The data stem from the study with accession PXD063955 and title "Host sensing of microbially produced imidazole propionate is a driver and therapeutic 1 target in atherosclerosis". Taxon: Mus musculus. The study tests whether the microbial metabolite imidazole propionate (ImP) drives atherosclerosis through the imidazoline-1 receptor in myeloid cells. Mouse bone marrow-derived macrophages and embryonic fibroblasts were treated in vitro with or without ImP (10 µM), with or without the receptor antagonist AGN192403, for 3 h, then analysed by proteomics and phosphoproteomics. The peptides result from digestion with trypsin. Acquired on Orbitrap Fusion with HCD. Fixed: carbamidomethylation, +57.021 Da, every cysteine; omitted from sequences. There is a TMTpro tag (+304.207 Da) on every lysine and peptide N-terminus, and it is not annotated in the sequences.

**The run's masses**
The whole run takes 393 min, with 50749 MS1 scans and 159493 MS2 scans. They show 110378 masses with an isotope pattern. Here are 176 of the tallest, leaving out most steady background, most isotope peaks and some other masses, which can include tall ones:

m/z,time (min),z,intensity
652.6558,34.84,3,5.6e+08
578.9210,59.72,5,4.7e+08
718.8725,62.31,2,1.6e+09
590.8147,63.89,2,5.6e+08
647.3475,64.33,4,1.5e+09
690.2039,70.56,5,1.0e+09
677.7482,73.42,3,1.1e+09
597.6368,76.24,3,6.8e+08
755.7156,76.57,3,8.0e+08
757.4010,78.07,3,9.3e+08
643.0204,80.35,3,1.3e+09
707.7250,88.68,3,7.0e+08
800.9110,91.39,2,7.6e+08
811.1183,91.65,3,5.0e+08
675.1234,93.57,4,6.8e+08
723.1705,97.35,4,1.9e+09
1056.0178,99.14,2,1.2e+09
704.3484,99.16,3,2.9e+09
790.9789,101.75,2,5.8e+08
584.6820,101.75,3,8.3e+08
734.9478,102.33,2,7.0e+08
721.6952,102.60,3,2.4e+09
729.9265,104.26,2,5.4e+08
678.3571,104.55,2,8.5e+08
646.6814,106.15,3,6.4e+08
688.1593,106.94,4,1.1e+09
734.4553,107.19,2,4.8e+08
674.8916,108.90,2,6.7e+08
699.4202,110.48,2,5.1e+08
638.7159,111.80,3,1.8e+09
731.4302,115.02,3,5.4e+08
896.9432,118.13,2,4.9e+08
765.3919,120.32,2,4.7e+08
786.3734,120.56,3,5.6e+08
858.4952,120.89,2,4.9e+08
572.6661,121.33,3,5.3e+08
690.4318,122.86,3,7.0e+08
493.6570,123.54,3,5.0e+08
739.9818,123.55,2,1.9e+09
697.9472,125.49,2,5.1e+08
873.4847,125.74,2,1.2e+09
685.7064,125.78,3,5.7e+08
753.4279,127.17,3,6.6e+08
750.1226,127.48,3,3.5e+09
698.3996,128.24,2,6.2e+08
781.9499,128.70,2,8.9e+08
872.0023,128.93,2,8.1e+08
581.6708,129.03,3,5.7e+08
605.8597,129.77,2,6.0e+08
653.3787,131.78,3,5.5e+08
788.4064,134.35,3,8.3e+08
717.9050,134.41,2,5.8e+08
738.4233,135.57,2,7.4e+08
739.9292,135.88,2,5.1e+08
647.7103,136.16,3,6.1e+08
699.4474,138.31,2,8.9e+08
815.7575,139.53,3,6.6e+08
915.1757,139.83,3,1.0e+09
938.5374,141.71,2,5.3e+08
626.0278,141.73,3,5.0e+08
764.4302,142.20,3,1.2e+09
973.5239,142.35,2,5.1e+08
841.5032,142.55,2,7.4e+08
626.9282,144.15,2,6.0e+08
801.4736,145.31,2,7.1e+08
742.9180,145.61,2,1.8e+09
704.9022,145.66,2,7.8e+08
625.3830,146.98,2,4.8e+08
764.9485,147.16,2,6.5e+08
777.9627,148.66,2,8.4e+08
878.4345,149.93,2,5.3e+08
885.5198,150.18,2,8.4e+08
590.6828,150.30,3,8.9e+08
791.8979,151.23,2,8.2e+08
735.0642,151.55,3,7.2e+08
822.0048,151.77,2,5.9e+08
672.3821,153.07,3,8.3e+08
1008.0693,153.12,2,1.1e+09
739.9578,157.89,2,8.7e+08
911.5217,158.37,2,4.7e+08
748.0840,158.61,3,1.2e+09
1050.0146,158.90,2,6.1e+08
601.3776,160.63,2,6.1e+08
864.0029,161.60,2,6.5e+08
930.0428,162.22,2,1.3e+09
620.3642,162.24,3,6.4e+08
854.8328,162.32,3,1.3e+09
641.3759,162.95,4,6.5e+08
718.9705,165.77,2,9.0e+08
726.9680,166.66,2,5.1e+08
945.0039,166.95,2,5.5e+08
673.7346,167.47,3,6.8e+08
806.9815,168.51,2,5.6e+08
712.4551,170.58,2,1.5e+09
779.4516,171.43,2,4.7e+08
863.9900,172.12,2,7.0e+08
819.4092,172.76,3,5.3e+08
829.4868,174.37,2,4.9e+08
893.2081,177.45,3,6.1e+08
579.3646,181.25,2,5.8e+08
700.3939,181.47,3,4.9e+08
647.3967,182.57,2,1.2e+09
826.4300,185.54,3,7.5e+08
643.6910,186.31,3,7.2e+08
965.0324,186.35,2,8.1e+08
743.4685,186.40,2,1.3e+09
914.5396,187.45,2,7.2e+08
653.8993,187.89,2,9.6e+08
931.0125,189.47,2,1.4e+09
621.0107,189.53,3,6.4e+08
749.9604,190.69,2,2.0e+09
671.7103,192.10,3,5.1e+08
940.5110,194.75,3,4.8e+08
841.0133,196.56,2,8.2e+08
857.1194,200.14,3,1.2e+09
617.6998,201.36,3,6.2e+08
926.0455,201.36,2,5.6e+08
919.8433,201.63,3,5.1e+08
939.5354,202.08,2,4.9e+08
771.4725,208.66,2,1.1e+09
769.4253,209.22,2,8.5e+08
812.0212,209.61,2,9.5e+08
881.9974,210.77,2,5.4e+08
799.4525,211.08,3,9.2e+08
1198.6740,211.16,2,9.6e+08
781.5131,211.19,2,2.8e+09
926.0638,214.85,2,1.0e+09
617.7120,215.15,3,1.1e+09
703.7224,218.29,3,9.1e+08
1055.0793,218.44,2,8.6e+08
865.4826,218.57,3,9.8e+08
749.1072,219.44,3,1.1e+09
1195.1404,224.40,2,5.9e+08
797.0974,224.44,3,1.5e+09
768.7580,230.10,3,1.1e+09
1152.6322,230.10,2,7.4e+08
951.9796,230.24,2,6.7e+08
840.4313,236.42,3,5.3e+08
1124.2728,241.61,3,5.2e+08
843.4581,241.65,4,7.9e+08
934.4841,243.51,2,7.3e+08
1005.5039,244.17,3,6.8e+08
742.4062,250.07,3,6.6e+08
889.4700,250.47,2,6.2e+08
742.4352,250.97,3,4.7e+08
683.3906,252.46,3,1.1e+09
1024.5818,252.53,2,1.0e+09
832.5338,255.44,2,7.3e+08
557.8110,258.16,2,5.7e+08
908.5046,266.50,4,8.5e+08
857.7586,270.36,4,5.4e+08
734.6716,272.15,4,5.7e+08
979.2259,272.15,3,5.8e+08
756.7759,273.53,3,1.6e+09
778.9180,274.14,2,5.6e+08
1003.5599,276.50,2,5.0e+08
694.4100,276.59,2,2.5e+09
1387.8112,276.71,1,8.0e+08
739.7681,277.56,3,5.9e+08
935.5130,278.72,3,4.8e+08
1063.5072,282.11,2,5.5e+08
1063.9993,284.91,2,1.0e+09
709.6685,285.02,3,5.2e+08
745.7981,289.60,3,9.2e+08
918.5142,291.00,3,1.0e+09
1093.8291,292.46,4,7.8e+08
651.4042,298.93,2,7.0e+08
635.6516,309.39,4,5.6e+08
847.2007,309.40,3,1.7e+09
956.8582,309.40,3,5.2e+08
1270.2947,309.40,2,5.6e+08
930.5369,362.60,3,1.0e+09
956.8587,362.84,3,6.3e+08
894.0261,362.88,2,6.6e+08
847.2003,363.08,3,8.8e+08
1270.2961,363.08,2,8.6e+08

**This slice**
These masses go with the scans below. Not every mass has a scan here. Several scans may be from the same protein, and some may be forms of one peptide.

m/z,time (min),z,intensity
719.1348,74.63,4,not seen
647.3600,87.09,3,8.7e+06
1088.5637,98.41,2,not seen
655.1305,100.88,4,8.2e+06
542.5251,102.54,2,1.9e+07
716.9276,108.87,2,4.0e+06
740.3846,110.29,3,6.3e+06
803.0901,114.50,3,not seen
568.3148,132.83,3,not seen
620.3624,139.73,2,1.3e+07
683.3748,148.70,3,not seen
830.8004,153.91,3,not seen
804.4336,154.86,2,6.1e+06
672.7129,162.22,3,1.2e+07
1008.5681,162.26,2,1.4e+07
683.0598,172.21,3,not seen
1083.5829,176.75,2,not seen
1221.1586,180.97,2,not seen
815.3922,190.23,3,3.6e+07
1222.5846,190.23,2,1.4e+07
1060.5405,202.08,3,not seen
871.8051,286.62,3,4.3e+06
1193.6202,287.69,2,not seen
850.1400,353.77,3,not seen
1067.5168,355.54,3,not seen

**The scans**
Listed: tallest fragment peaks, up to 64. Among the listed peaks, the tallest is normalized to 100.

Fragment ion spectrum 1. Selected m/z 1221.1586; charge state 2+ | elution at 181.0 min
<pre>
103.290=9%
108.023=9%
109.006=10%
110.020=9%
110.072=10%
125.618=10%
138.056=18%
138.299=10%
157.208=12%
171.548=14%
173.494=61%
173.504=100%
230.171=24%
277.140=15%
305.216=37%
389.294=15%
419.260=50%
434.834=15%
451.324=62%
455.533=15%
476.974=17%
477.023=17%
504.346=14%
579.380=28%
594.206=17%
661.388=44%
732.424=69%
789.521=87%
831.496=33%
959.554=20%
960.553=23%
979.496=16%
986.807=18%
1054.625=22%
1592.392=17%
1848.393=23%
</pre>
Shortlist:
  NLEAVQTDFSNEPLQK | 0.99
From: Guanine nucleotide-exchange factor SEC12 (Preb, Q9WUQ2)
Peak assignments: intact tag (305.216), b1+ (419.260), y1+ (451.324), a2+ (504.346), y2+ (579.380), b3+ (661.388), b4+ (732.424), y4+ (789.521), b5+ (831.496), b6+ (959.554), b6+ iso1 (960.553)

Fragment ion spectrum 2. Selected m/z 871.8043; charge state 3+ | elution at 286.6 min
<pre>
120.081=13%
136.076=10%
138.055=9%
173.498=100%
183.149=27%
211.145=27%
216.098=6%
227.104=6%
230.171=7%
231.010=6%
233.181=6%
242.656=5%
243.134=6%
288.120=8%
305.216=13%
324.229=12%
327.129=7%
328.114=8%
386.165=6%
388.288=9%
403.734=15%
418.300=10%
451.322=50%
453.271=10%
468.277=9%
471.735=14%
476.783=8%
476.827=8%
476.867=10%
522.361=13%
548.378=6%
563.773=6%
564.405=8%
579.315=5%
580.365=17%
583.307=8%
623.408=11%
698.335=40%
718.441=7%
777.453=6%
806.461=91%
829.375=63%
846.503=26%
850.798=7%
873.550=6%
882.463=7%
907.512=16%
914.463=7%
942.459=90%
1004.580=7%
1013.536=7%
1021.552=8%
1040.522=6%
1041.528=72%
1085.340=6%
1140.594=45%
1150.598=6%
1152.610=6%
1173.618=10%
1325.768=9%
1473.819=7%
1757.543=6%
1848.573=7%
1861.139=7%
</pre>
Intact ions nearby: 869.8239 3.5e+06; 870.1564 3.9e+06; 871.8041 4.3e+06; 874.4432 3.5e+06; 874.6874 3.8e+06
Shortlist:
  YDDMLVVPIIENTPEEK | 0.99
From: Methylthioribulose-1-phosphate dehydratase (Apip, Q9WVQ5)
Peak assignments: immonium Y (136.076), internal PI-CO (183.149), internal PI (211.145), internal NT (216.098), internal PE (227.104), internal IE (243.134), intact tag (305.216), internal PII (324.229), y4++ (403.734), y1+ (451.322), internal PIIE (453.271), b1+ (468.277), y2+ (580.365), b2+ (583.307), b3+ (698.335), y4+ (806.461), b4+ (829.375), y5+ (907.512), a5+ (914.463), b5+ (942.459), a6+ (1013.536), y6+ (1021.552), b6+ (1041.528), b7+ (1140.594), y7+ (1150.598), y10+ (1473.819)

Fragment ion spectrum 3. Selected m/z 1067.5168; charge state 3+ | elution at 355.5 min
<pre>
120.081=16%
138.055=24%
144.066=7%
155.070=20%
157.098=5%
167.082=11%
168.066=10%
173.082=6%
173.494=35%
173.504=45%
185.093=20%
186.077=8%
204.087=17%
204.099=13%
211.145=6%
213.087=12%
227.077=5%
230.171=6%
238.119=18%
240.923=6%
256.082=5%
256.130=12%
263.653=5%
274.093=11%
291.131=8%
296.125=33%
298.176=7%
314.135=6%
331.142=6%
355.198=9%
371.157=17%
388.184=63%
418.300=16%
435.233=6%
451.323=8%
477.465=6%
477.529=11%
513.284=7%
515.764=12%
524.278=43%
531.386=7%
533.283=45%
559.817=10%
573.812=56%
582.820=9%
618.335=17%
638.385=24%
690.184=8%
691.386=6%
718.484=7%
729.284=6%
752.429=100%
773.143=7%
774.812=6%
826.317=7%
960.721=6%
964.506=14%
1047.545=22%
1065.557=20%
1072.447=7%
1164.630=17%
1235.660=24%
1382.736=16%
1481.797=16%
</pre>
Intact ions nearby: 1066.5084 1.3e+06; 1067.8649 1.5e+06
Shortlist:
  TTAQGSGGTVS[Phospho]PHSLGQGSAGEPM[Oxidation]GPK | 0.15
  TTAQGSGGTVSPHS[Phospho]LGQGSAGEPM[Oxidation]GPK | 0.05
  TTAQGSGGTVSPHSLGQGS[Phospho]AGEPM[Oxidation]GPK | 0.05
Too few site-determining ions to place the modification firmly.
From: Inositol 1,4,5-triphosphate receptor associated 1 (Irag1, Q9WUX5), if the peptide is right
Peak assignments, taking the likeliest candidate: y1+ (451.323), y4+ (752.429), b8+ (964.506), b9-H2O+ (1047.545), b9+ (1065.557), b10+ (1164.630)

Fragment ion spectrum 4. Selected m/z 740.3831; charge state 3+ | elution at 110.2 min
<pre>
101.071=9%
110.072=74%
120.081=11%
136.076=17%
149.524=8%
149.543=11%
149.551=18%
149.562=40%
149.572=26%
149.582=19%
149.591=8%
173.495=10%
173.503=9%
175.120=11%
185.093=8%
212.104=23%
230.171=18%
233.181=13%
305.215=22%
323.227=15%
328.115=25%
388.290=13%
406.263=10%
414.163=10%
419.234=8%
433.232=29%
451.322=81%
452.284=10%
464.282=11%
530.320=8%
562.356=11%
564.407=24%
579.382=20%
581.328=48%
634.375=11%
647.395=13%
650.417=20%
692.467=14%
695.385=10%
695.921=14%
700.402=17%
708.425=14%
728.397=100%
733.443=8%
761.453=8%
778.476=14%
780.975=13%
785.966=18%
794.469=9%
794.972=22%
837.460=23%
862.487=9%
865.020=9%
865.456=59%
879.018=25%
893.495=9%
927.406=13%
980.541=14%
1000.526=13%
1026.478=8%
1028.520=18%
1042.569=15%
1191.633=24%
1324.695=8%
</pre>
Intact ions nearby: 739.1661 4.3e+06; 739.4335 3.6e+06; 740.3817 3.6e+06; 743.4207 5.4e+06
Shortlist:
  FEFHYPNSDQAQK | 0.99
From: Coiled-coil and C2 domain-containing protein 1B (Cc2d1b, Q8BRN9)
Peak assignments: immonium Q (101.071), immonium H (110.072), immonium F (120.081), immonium Y (136.076), internal PN (212.104), intact tag (305.215), internal PNSD (414.163), b4++ (433.232), y1+ (451.322), b1+ (452.284), y2-NH3+ (562.356), y2+ (579.382), b2+ (581.328), y3+ (650.417), a3+ (700.402), b3+ (728.397), y4-NH3+ (761.453), y4+ (778.476), a4+ (837.460), b4+ (865.456), y6+ (980.541), a5+ (1000.526), b5+ (1028.520), y8+ (1191.633)

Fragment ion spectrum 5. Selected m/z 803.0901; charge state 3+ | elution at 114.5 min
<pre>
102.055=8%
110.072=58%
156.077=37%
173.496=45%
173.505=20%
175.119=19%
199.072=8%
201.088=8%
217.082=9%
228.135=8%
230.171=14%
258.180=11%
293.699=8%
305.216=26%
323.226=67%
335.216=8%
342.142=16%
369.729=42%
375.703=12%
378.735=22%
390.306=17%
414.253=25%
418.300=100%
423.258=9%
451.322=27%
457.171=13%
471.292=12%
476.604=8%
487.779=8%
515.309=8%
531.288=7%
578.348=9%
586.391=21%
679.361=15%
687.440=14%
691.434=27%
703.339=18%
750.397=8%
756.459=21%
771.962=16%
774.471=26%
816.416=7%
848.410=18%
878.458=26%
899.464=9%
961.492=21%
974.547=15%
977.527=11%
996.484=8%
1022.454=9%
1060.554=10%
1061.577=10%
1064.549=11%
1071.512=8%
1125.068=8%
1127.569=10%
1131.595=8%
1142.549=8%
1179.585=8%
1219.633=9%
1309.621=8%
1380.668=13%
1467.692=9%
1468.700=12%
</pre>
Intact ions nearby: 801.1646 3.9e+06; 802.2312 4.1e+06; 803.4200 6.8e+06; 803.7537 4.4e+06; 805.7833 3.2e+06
Shortlist:
  ATTLLHSAEDQNTYNVAVR | 0.90
From: Superkiller complex protein 3 (Skic3, F8VPK0)
Peak assignments: immonium E (102.055), immonium H (110.072), y1+ (175.119), intact tag (305.216), b6++ (471.292), b3+ (578.348), b4+ (691.434), y9+ (1064.549), y10+ (1179.585)

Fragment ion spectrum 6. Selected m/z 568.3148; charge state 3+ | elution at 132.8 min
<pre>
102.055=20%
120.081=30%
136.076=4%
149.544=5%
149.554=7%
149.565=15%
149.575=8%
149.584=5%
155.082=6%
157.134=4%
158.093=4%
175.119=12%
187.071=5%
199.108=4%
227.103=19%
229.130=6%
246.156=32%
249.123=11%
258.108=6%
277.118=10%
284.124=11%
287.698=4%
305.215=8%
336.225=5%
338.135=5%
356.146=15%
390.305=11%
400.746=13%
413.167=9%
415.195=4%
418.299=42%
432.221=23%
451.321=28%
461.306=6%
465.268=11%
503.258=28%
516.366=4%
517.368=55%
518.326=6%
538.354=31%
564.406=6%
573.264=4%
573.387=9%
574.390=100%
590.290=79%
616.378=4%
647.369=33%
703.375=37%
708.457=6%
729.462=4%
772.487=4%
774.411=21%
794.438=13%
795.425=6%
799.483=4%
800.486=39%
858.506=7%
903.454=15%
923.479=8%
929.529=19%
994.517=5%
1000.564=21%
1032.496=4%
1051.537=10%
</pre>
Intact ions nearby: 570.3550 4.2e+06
Shortlist:
  LVGPEEALSAGEAR | 0.99
From: Multifunctional procollagen lysine hydroxylase and glycosyltransferase LH3 (Plod3, Q9R0E1)
Peak assignments: immonium E (102.055), internal GP (155.082), y1-NH3+ (158.093), y1+ (175.119), internal GE (187.071), internal PE-CO (199.108), internal PE (227.103), y2-NH3+ (229.130), y2+ (246.156), internal AGE (258.108), internal GPE (284.124), intact tag (305.215), internal PEE-H2O (338.135), internal PEE (356.146), a1+ (390.305), internal GPEE (413.167), y4-NH3+ (415.195), b1+ (418.299), y4+ (432.221), y5+ (503.258), b2+ (517.368), y6-NH3+ (573.264), b3+ (574.390), y6+ (590.290), y7+ (703.375), a5+ (772.487), y8+ (774.411), b5+ (800.486), y9+ (903.454), b6+ (929.529), b7+ (1000.564), y10+ (1032.496)

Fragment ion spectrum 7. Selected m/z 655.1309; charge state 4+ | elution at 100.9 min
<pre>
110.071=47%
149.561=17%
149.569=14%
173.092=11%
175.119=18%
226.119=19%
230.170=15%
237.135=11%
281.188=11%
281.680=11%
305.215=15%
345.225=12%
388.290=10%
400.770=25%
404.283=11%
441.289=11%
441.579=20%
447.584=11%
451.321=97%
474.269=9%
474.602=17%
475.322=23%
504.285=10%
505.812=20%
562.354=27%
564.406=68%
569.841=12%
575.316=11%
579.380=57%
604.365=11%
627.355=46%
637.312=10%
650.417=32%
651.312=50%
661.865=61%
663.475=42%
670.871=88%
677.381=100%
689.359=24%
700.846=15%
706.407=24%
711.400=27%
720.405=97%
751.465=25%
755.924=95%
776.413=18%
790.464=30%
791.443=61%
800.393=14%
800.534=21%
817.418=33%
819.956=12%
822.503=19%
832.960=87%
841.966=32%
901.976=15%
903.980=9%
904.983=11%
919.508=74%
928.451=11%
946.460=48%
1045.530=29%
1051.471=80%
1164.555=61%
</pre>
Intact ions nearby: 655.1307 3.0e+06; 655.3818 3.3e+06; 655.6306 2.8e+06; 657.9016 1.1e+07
Shortlist:
  KGSEQDSVAATLATAQK | 0.99
From: Coiled-coil and C2 domain-containing protein 1B (Cc2d1b, Q8BRN9)
Peak assignments: internal AT (173.092), y2-NH3++ (281.680), intact tag (305.215), b3++ (441.289), y1+ (451.321), b4++ (505.812), y2-NH3+ (562.354), b5++ (569.841), y2+ (579.380), b6++ (627.355), y3+ (650.417), b7-H2O++ (661.865), b7++ (670.871), b8-H2O++ (711.400), b8++ (720.405), y4+ (751.465), b9++ (755.924), b10++ (791.443), y5+ (822.503), b11-H2O++ (832.960), b11++ (841.966), y15-NH3++ (903.980)
Another precursor seems to contribute: VASDLEVEQNTEAVR, 3+, precursor 655.35. Ions: y1+ (175.119), y3+ (345.225), y4+ (474.269), b2+ (475.322), y5+ (575.316), b4+ (677.381), y6+ (689.359), b5+ (790.464), y7+ (817.418), b6+ (919.508), y8+ (946.460), y9+ (1045.530)

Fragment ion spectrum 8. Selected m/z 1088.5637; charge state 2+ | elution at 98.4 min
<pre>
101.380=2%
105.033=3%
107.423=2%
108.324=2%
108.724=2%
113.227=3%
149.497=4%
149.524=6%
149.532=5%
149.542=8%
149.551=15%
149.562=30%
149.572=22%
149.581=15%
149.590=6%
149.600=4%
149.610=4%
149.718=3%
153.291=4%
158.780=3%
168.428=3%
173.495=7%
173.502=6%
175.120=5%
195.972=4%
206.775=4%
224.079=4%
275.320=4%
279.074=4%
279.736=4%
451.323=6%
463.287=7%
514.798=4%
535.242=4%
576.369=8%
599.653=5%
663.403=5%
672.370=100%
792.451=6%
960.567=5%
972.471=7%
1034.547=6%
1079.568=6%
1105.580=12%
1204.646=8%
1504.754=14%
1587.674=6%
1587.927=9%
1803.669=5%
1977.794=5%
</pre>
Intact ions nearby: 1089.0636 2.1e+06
Shortlist:
  GTISENQAVGAGDPASELR | 0.99
From: dCTP pyrophosphatase 1 (Dctpp1, Q9QY93)
Peak assignments: y1+ (175.120), b2+ (463.287), b3+ (576.369), b4+ (663.403), y6+ (672.370), b5+ (792.451), y10+ (972.471), b7+ (1034.547), prec-H2O++ (1079.568), b8+ (1105.580), b9+ (1204.646), b13+ (1504.754)

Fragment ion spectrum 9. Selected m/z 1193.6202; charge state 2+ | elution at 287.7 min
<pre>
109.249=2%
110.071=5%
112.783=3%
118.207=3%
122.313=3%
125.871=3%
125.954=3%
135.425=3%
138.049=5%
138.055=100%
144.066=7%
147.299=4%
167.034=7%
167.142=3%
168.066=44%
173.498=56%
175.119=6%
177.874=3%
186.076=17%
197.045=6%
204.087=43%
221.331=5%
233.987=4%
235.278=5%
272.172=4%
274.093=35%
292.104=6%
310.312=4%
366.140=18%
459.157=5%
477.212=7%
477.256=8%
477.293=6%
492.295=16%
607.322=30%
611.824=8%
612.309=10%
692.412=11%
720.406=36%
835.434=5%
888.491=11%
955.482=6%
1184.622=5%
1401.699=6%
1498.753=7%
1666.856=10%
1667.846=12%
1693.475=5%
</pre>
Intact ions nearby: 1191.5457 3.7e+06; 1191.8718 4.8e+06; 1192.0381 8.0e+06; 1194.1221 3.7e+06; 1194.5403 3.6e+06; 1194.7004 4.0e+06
Shortlist:
  GMNLPAPPGVTPDDLDAFVR | 0.90
From: Coiled-coil and C2 domain-containing protein 1B (Cc2d1b, Q8BRN9)
Peak assignments: y1+ (175.119), y4+ (492.295), b3+ (607.322), a4+ (692.412), b4+ (720.406), y7+ (835.434), b6+ (888.491), prec-H2O++ (1184.622), y13+ (1401.699), y14+ (1498.753), b14+ (1666.856), b14+ iso1 (1667.846)

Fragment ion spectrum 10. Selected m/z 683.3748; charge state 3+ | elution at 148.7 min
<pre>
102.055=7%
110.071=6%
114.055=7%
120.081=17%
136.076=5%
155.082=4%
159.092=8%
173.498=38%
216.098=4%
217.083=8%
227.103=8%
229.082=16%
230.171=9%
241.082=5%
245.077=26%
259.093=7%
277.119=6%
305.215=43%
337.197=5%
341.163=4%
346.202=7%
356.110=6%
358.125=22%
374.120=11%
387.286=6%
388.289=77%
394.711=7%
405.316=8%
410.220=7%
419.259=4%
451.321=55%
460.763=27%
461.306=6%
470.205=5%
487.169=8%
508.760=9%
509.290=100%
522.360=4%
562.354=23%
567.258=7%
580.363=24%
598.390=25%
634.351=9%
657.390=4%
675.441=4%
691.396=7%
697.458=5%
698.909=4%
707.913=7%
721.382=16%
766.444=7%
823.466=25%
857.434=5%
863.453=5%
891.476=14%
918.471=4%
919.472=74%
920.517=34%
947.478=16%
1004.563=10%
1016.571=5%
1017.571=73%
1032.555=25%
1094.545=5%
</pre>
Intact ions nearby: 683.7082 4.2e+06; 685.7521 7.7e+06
Shortlist:
  NTNSPEFEQVFK | 0.90
From: Coiled-coil and C2 domain-containing protein 1B (Cc2d1b, Q8BRN9)
Peak assignments: immonium E (102.055), immonium F (120.081), intact tag (305.215), b1+ (419.259), y1+ (451.321), y2+ (598.390), b3+ (634.351), y3+ (697.458), b4+ (721.382), b6+ (947.478), b7+ (1094.545)

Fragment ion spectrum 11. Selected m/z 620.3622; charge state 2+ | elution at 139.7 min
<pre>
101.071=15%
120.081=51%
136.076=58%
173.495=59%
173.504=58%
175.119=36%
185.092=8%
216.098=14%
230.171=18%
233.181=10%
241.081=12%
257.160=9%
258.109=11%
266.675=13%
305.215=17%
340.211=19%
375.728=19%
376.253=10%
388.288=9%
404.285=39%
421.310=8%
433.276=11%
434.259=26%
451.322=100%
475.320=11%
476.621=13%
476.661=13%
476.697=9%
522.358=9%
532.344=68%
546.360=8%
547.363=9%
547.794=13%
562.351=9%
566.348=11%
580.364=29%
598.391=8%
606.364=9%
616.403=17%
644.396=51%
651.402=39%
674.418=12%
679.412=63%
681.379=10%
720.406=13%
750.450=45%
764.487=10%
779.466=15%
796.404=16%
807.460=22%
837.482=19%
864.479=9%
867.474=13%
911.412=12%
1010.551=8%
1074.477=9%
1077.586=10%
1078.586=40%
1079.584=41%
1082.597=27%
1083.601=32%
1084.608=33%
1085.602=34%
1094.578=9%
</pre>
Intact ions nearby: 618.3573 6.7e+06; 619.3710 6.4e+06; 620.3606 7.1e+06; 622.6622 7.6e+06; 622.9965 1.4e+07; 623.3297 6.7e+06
Shortlist:
  AVMNFVVR | 0.90
From: Multifunctional procollagen lysine hydroxylase and glycosyltransferase LH3 (Plod3, Q9R0E1)
Peak assignments: immonium F (120.081), y1+ (175.119), y2-NH3+ (257.160), intact tag (305.215), b1+ (376.253), b2+ (475.320), b3+ (606.364), b4+ (720.406), y7+ (864.479), b5+ (867.474)

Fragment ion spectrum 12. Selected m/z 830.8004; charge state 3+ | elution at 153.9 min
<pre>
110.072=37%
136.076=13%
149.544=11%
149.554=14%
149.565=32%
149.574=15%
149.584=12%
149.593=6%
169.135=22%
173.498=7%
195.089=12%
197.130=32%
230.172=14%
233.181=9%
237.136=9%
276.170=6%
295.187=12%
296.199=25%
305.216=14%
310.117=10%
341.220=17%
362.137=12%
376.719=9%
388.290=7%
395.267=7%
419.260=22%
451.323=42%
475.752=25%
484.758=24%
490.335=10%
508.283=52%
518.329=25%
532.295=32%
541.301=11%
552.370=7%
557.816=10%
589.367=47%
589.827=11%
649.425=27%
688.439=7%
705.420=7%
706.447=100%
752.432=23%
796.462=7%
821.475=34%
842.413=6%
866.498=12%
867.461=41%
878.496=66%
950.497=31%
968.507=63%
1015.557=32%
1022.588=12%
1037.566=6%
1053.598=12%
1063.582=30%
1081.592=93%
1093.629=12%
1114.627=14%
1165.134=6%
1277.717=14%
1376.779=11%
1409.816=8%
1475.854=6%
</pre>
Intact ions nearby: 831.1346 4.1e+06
Shortlist:
  NVAYDTLPVVVHGN[Deamidated]GPTK | 0.99
From: Multifunctional procollagen lysine hydroxylase and glycosyltransferase LH3 (Plod3, Q9R0E1)
Peak assignments: immonium H (110.072), immonium Y (136.076), internal PV-CO (169.135), internal HG (195.089), internal PV (197.130), internal VH (237.136), internal PVV (296.199), intact tag (305.216), internal HGN[Deamidated] (310.117), internal PVVV (395.267), b1+ (419.260), y1+ (451.323), a2+ (490.335), y7++ (508.283), b2+ (518.329), y2+ (552.370), y8++ (557.816), b3+ (589.367), y3+ (649.425), y4-H2O+ (688.439), y4+ (706.447), b4+ (752.432), y5+ (821.475), b5+ (867.461), y6+ (878.496), b6-H2O+ (950.497), b6+ (968.507), y7+ (1015.557), a7+ (1053.598), b7-H2O+ (1063.582), b7+ (1081.592), y8+ (1114.627), b9+ (1277.717), b10+ (1376.779), y11+ (1409.816), b11+ (1475.854)

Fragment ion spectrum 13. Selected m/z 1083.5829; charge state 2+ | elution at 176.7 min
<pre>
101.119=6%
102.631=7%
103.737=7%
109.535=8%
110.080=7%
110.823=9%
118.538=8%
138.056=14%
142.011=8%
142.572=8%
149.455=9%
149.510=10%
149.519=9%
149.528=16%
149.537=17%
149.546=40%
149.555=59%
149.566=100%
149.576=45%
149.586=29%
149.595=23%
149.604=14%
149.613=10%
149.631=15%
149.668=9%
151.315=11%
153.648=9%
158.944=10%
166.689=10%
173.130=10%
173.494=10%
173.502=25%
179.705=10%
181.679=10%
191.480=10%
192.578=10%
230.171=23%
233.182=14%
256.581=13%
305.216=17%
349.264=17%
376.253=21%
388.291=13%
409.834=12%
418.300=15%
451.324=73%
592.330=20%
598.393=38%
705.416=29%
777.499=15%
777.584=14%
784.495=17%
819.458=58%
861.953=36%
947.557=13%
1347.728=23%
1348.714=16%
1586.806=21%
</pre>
Shortlist:
  ASELNPDSTYSVFK | 0.99
From: Superkiller complex protein 3 (Skic3, F8VPK0)
Peak assignments: intact tag (305.216), b1+ (376.253), y1+ (451.324), b3+ (592.330), y2+ (598.393), b4+ (705.416), y4+ (784.495), b5+ (819.458), y5+ (947.557), y9+ (1347.728)

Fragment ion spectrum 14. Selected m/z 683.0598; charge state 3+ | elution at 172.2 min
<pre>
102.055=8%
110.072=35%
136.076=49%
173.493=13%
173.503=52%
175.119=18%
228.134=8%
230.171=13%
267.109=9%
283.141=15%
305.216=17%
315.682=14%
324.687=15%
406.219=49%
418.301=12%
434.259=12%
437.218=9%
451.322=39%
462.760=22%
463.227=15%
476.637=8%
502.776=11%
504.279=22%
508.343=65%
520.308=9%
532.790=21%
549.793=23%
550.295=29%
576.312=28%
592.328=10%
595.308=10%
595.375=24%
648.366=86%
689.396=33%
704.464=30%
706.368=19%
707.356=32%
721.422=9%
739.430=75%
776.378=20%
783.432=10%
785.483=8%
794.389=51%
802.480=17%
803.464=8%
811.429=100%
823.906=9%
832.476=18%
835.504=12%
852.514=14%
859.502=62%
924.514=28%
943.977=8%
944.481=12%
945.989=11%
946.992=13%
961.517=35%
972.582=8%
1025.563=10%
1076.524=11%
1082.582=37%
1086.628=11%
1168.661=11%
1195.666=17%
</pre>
Shortlist:
  IGELDEHLMPVGK at M+1 | 0.99
From: Endoribonuclease Dicer (Dicer1, Q8R418)
Peak assignments: immonium E (102.055), immonium H (110.072), intact tag (305.216), b1+ (418.301), y1+ (451.322), y2+ (508.343), b7++ (549.793), b7++ iso1 (550.295), y4+ (704.464), b5+ (832.476), y5+ (835.504), b6+ (961.517)

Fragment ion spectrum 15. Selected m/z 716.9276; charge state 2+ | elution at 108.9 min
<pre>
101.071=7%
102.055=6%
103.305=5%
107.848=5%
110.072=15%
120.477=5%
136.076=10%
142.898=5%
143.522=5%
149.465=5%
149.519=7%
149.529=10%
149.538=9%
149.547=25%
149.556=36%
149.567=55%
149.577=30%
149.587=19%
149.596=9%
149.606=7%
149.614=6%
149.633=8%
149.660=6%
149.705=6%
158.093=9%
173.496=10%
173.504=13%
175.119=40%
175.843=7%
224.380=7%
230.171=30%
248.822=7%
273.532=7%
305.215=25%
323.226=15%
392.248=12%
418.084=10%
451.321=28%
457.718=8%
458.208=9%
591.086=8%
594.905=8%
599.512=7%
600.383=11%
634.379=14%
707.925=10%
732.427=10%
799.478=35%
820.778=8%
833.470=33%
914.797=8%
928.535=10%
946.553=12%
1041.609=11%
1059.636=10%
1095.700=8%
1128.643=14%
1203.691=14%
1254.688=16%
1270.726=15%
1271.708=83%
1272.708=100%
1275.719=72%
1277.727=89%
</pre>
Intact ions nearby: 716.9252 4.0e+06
Shortlist:
  SLEAQIIQAR | 0.99
From: Coiled-coil and C2 domain-containing protein 1B (Cc2d1b, Q8BRN9)
Peak assignments: immonium Q (101.071), immonium E (102.055), y1-NH3+ (158.093), y1+ (175.119), intact tag (305.215), b1+ (392.248), y5+ (600.383), b3+ (634.379), prec-H2O++ (707.925), y7+ (799.478), b5+ (833.470), y8+ (928.535), b6+ (946.553), y9+ (1041.609), b7+ (1059.636)

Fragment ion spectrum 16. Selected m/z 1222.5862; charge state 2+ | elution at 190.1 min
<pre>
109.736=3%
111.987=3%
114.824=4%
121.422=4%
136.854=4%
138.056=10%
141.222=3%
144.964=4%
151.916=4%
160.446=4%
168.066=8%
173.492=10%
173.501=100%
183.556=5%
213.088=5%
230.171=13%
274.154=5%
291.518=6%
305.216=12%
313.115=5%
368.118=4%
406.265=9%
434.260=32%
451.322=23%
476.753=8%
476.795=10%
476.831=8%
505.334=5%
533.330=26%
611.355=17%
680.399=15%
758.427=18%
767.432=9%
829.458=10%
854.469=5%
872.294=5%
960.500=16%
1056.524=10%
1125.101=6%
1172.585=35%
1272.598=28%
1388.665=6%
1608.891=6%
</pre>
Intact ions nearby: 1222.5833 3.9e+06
Shortlist:
  EVFSSSDTDPDMAFCK | 0.99
From: Multifunctional procollagen lysine hydroxylase and glycosyltransferase LH3 (Plod3, Q9R0E1)
Peak assignments: internal DP (213.088), intact tag (305.216), a1+ (406.265), b1+ (434.260), y1+ (451.322), a2+ (505.334), b2+ (533.330), y2+ (611.355), b3+ (680.399), y3+ (758.427), b4+ (767.432), y4+ (829.458), b5+ (854.469), y5+ (960.500), b7+ (1056.524), y7+ (1172.585), b9+ (1272.598), y9+ (1388.665)

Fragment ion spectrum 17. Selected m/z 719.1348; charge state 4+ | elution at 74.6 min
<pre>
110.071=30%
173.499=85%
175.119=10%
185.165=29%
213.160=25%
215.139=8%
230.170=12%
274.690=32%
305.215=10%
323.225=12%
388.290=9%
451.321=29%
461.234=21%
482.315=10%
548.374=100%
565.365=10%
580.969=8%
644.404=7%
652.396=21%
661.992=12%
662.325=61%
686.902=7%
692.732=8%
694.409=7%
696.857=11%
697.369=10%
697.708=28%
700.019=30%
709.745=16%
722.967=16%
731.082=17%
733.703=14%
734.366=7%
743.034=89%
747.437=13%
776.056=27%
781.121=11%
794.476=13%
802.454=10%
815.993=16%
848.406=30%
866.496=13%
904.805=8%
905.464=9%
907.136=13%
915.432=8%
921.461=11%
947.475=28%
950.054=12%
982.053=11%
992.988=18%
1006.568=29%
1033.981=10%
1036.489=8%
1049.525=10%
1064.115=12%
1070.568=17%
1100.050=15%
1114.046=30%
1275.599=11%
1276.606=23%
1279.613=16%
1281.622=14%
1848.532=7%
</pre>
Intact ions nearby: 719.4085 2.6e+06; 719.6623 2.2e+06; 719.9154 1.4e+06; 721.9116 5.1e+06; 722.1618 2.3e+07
Shortlist:
  RSEEDEEKEEDIEVPK | 0.90
From: Endoribonuclease Dicer (Dicer1, Q8R418)
Peak assignments: y2++ (274.690), intact tag (305.215), y1+ (451.321), b5++ (461.234), y2+ (548.374), b9+++ (580.969), b11+++ (662.325), b12+++ (700.019), b13+++ (743.034), b14+++ (776.056), b5+ (921.461), b11++ (992.988), b12++ (1049.525), b13++ (1114.046)

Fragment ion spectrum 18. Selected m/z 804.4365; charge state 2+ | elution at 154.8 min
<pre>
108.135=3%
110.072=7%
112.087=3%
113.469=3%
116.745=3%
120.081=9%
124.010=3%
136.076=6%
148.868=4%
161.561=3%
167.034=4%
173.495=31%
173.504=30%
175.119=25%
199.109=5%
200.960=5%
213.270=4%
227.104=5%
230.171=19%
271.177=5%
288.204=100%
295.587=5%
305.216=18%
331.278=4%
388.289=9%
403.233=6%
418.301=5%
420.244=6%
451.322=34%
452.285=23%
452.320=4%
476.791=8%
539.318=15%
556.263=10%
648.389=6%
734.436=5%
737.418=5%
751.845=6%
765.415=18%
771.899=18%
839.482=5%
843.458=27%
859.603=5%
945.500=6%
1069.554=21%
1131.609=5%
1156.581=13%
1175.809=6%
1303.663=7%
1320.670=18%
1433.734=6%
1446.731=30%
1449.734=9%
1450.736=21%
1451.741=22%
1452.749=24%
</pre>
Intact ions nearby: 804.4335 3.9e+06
Shortlist:
  FSPEPTLEDIR | 0.99
From: dCTP pyrophosphatase 1 (Dctpp1, Q9QY93)
Peak assignments: immonium R-NH3 (112.087), immonium F (120.081), y1+ (175.119), internal PT (199.109), internal PE (227.104), y2-NH3+ (271.177), y2+ (288.204), intact tag (305.216), y3+ (403.233), b1+ (452.285), b2+ (539.318), internal PTLED (556.263), a4+ (737.418), b4+ (765.415), y7+ (843.458), b6-H2O+ (945.500), y9+ (1069.554), y10+ (1156.581), b9+ (1320.670), b10+ (1433.734)

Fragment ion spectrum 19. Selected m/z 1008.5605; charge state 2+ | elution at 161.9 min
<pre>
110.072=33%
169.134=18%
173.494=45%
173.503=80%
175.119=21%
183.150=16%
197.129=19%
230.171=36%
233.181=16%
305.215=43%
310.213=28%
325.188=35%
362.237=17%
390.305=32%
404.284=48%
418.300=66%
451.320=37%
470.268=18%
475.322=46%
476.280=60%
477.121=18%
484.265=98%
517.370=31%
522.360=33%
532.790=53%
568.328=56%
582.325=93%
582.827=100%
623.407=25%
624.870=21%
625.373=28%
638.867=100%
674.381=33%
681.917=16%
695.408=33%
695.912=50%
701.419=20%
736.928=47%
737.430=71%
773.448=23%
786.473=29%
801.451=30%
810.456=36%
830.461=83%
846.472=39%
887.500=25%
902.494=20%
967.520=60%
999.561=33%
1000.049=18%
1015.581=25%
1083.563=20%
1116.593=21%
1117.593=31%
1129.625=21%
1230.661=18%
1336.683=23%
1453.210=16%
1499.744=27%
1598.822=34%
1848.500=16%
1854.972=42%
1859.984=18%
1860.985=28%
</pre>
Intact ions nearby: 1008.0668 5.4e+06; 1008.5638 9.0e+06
Shortlist:
  IVYQTGYPSSIVSAAR | 0.90
From: Superkiller complex protein 3 (Skic3, F8VPK0)
Peak assignments: y1+ (175.119), intact tag (305.215), a1+ (390.305), b1+ (418.300), b2+ (517.370), y9+ (887.500), prec-H2O++ (999.561), prec-NH3++ (1000.049), b7+ (1129.625), y13+ (1336.683), y14+ (1499.744), y15+ (1598.822)
Another precursor seems to contribute: GNPTVEVDLYTAK, 2+, precursor 1008.07. Ions: y1+ (451.320), b2+ (476.280), y2+ (522.360), y3+ (623.407), b4+ (674.381), b5+ (773.448), y4+ (786.473), b6+ (902.494), b8+ (1116.593)

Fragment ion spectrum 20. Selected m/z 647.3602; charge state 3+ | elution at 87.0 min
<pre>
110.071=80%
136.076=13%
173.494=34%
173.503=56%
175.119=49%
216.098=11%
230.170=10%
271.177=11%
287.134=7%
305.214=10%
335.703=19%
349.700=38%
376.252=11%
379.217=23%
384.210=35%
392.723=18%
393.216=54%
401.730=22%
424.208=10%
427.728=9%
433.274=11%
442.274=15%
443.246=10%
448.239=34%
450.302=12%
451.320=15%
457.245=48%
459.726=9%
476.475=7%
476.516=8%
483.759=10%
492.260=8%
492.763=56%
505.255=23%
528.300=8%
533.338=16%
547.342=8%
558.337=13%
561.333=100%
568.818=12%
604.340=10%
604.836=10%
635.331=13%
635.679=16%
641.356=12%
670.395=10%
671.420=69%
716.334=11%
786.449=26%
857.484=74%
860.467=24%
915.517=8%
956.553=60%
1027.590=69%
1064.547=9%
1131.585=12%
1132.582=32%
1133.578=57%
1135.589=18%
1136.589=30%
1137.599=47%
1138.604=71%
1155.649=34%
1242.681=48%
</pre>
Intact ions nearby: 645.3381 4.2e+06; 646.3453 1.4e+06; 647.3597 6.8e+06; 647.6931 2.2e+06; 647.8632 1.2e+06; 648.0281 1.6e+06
Shortlist:
  AGQHSQAVADLQAALR | 0.99
From: Superkiller complex protein 3 (Skic3, F8VPK0)
Peak assignments: immonium H (110.071), y1+ (175.119), internal SQ (216.098), y2-NH3+ (271.177), internal SQA (287.134), intact tag (305.214), b4++ (349.700), b1+ (376.252), b5-H2O++ (384.210), b5++ (393.216), b2+ (433.274), b6-H2O++ (448.239), b6++ (457.245), b7-H2O++ (483.759), b7++ (492.763), a3+ (533.338), y5+ (558.337), b3+ (561.333), b10++ (635.331), prec-H2O+++ (641.356), y6+ (671.420), y7+ (786.449), y8+ (857.484), y9+ (956.553), y10+ (1027.590), b9-NH3+ (1137.599), y11+ (1155.649), y12+ (1242.681)

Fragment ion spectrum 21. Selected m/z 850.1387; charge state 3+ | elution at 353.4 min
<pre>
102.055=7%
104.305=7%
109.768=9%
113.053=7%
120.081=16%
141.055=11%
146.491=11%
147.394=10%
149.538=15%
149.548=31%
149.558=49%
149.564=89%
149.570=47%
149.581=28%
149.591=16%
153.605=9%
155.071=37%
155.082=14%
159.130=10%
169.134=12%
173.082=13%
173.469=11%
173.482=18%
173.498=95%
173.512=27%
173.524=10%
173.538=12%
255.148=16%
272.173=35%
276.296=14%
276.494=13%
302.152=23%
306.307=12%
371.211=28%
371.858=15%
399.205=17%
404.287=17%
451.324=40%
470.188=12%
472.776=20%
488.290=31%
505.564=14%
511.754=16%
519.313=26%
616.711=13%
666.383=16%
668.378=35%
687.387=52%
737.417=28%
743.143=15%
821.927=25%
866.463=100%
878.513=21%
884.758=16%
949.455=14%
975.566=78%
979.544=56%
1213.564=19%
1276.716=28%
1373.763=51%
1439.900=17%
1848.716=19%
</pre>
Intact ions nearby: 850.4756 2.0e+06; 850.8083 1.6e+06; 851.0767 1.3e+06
Shortlist:
  VDFAELPVPPGFPPIPGLEPR | 0.99
From: Coiled-coil and C2 domain-containing protein 1B (Cc2d1b, Q8BRN9)
Peak assignments: immonium E (102.055), immonium F (120.081), y2-NH3+ (255.148), y2+ (272.173), internal PGF (302.152), internal PPGF (399.205), b1+ (404.287), y9++ (488.290), b2+ (519.313), b3+ (666.383), y6+ (668.378), y13++ (687.387), b4+ (737.417), b5+ (866.463), y8+ (878.513), y9+ (975.566), b6+ (979.544), y12+ (1276.716), y13+ (1373.763)

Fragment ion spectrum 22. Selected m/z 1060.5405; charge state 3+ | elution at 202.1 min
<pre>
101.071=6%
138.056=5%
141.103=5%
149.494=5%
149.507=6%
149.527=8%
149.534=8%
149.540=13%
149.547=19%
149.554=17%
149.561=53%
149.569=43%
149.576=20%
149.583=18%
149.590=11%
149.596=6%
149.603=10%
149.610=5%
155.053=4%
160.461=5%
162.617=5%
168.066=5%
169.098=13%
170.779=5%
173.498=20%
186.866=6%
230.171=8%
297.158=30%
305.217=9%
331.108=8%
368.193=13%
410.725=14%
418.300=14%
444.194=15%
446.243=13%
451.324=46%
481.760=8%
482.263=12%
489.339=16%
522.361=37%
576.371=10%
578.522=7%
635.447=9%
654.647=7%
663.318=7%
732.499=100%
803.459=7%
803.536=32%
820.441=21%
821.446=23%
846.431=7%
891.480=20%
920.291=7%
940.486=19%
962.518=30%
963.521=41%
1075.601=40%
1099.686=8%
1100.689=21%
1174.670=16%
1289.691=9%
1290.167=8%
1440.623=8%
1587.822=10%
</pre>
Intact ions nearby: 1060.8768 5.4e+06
Shortlist:
  LASEDAALVDDDEESDTPAQAPLAK | 0.99
From: Coiled-coil and C2 domain-containing protein 1B (Cc2d1b, Q8BRN9)
Peak assignments: immonium Q (101.071), internal PAQ (297.158), intact tag (305.217), internal PAQA (368.193), b1+ (418.300), y1+ (451.324), b2+ (489.339), y2+ (522.361), b3+ (576.371), y3+ (635.447), y4+ (732.499), y5+ (803.536), b5+ (820.441), b6+ (891.480), b7+ (962.518), b8+ (1075.601), y8+ (1099.686), b9+ (1174.670), b10+ (1289.691)

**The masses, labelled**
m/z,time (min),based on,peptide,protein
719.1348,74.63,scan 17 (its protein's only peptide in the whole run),RSEEDEEKEEDIEVPK,Dicer1 (rests on one peptide)
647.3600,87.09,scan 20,AGQHSQAVADLQAALR,Skic3
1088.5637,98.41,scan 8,GTISENQAVGAGDPASELR,Dctpp1
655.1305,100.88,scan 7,KGSEQDSVAATLATAQK,Cc2d1b
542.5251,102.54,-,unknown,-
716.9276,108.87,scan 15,SLEAQIIQAR,Cc2d1b
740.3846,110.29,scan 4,FEFHYPNSDQAQK,Cc2d1b
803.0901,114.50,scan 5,ATTLLHSAEDQNTYNVAVR,Skic3
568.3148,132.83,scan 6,LVGPEEALSAGEAR,Plod3
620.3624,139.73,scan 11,AVMNFVVR,Plod3
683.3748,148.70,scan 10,NTNSPEFEQVFK,Cc2d1b
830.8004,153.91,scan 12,NVAYDTLPVVVHGN[Deamidated]GPTK,Plod3
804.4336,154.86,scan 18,FSPEPTLEDIR,Dctpp1
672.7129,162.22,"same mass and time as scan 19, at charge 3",IVYQTGYPSSIVSAAR,Skic3
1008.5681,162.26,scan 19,IVYQTGYPSSIVSAAR,Skic3
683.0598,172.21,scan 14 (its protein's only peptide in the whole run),IGELDEHLMPVGK at M+1,Dicer1 (rests on one peptide)
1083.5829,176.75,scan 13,ASELNPDSTYSVFK,Skic3
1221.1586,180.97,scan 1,NLEAVQTDFSNEPLQK,Preb
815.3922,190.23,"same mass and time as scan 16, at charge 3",EVFSSSDTDPDMAFCK,Plod3
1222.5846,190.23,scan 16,EVFSSSDTDPDMAFCK,Plod3
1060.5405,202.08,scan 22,LASEDAALVDDDEESDTPAQAPLAK,Cc2d1b
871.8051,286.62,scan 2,YDDMLVVPIIENTPEEK,Apip
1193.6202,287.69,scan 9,GMNLPAPPGVTPDDLDAFVR,Cc2d1b
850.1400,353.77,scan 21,VDFAELPVPPGFPPIPGLEPR,Cc2d1b
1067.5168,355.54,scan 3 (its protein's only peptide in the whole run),TTAQGSGGTVS[Phospho]PHSLGQGSAGEPM[Oxidation]GPK (only a guess),"Irag1, if the peptide is right (rests on one peptide)"

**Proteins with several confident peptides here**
- Scans 4, 7, 9, 10, 15, 21 and 22: 7 peptides of Coiled-coil and C2 domain-containing protein 1B (Cc2d1b, Q8BRN9). These scans cover residues 432-494, 562-571, 698-730 and 738-749 of its 848 residues.
- Scans 5, 13, 19 and 20: 4 peptides of Superkiller complex protein 3 (Skic3, F8VPK0). These scans cover residues 577-592, 624-637, 1006-1024 and 1507-1522 of its 1563 residues.
- Scans 6, 11, 12 and 16: 4 peptides of Multifunctional procollagen lysine hydroxylase and glycosyltransferase LH3 (Plod3, Q9R0E1). These scans cover residues 245-262, 362-375, 483-498 and 651-658 of its 741 residues.
- Scans 8 and 18: 2 peptides of dCTP pyrophosphatase 1 (Dctpp1, Q9QY93). These scans cover residues 25-35 and 147-165 of its 170 residues.
- Scans 14 and 17: 2 peptides of Endoribonuclease Dicer (Dicer1, Q8R418). These scans cover residues 705-717 and 1785-1800 of its 1916 residues.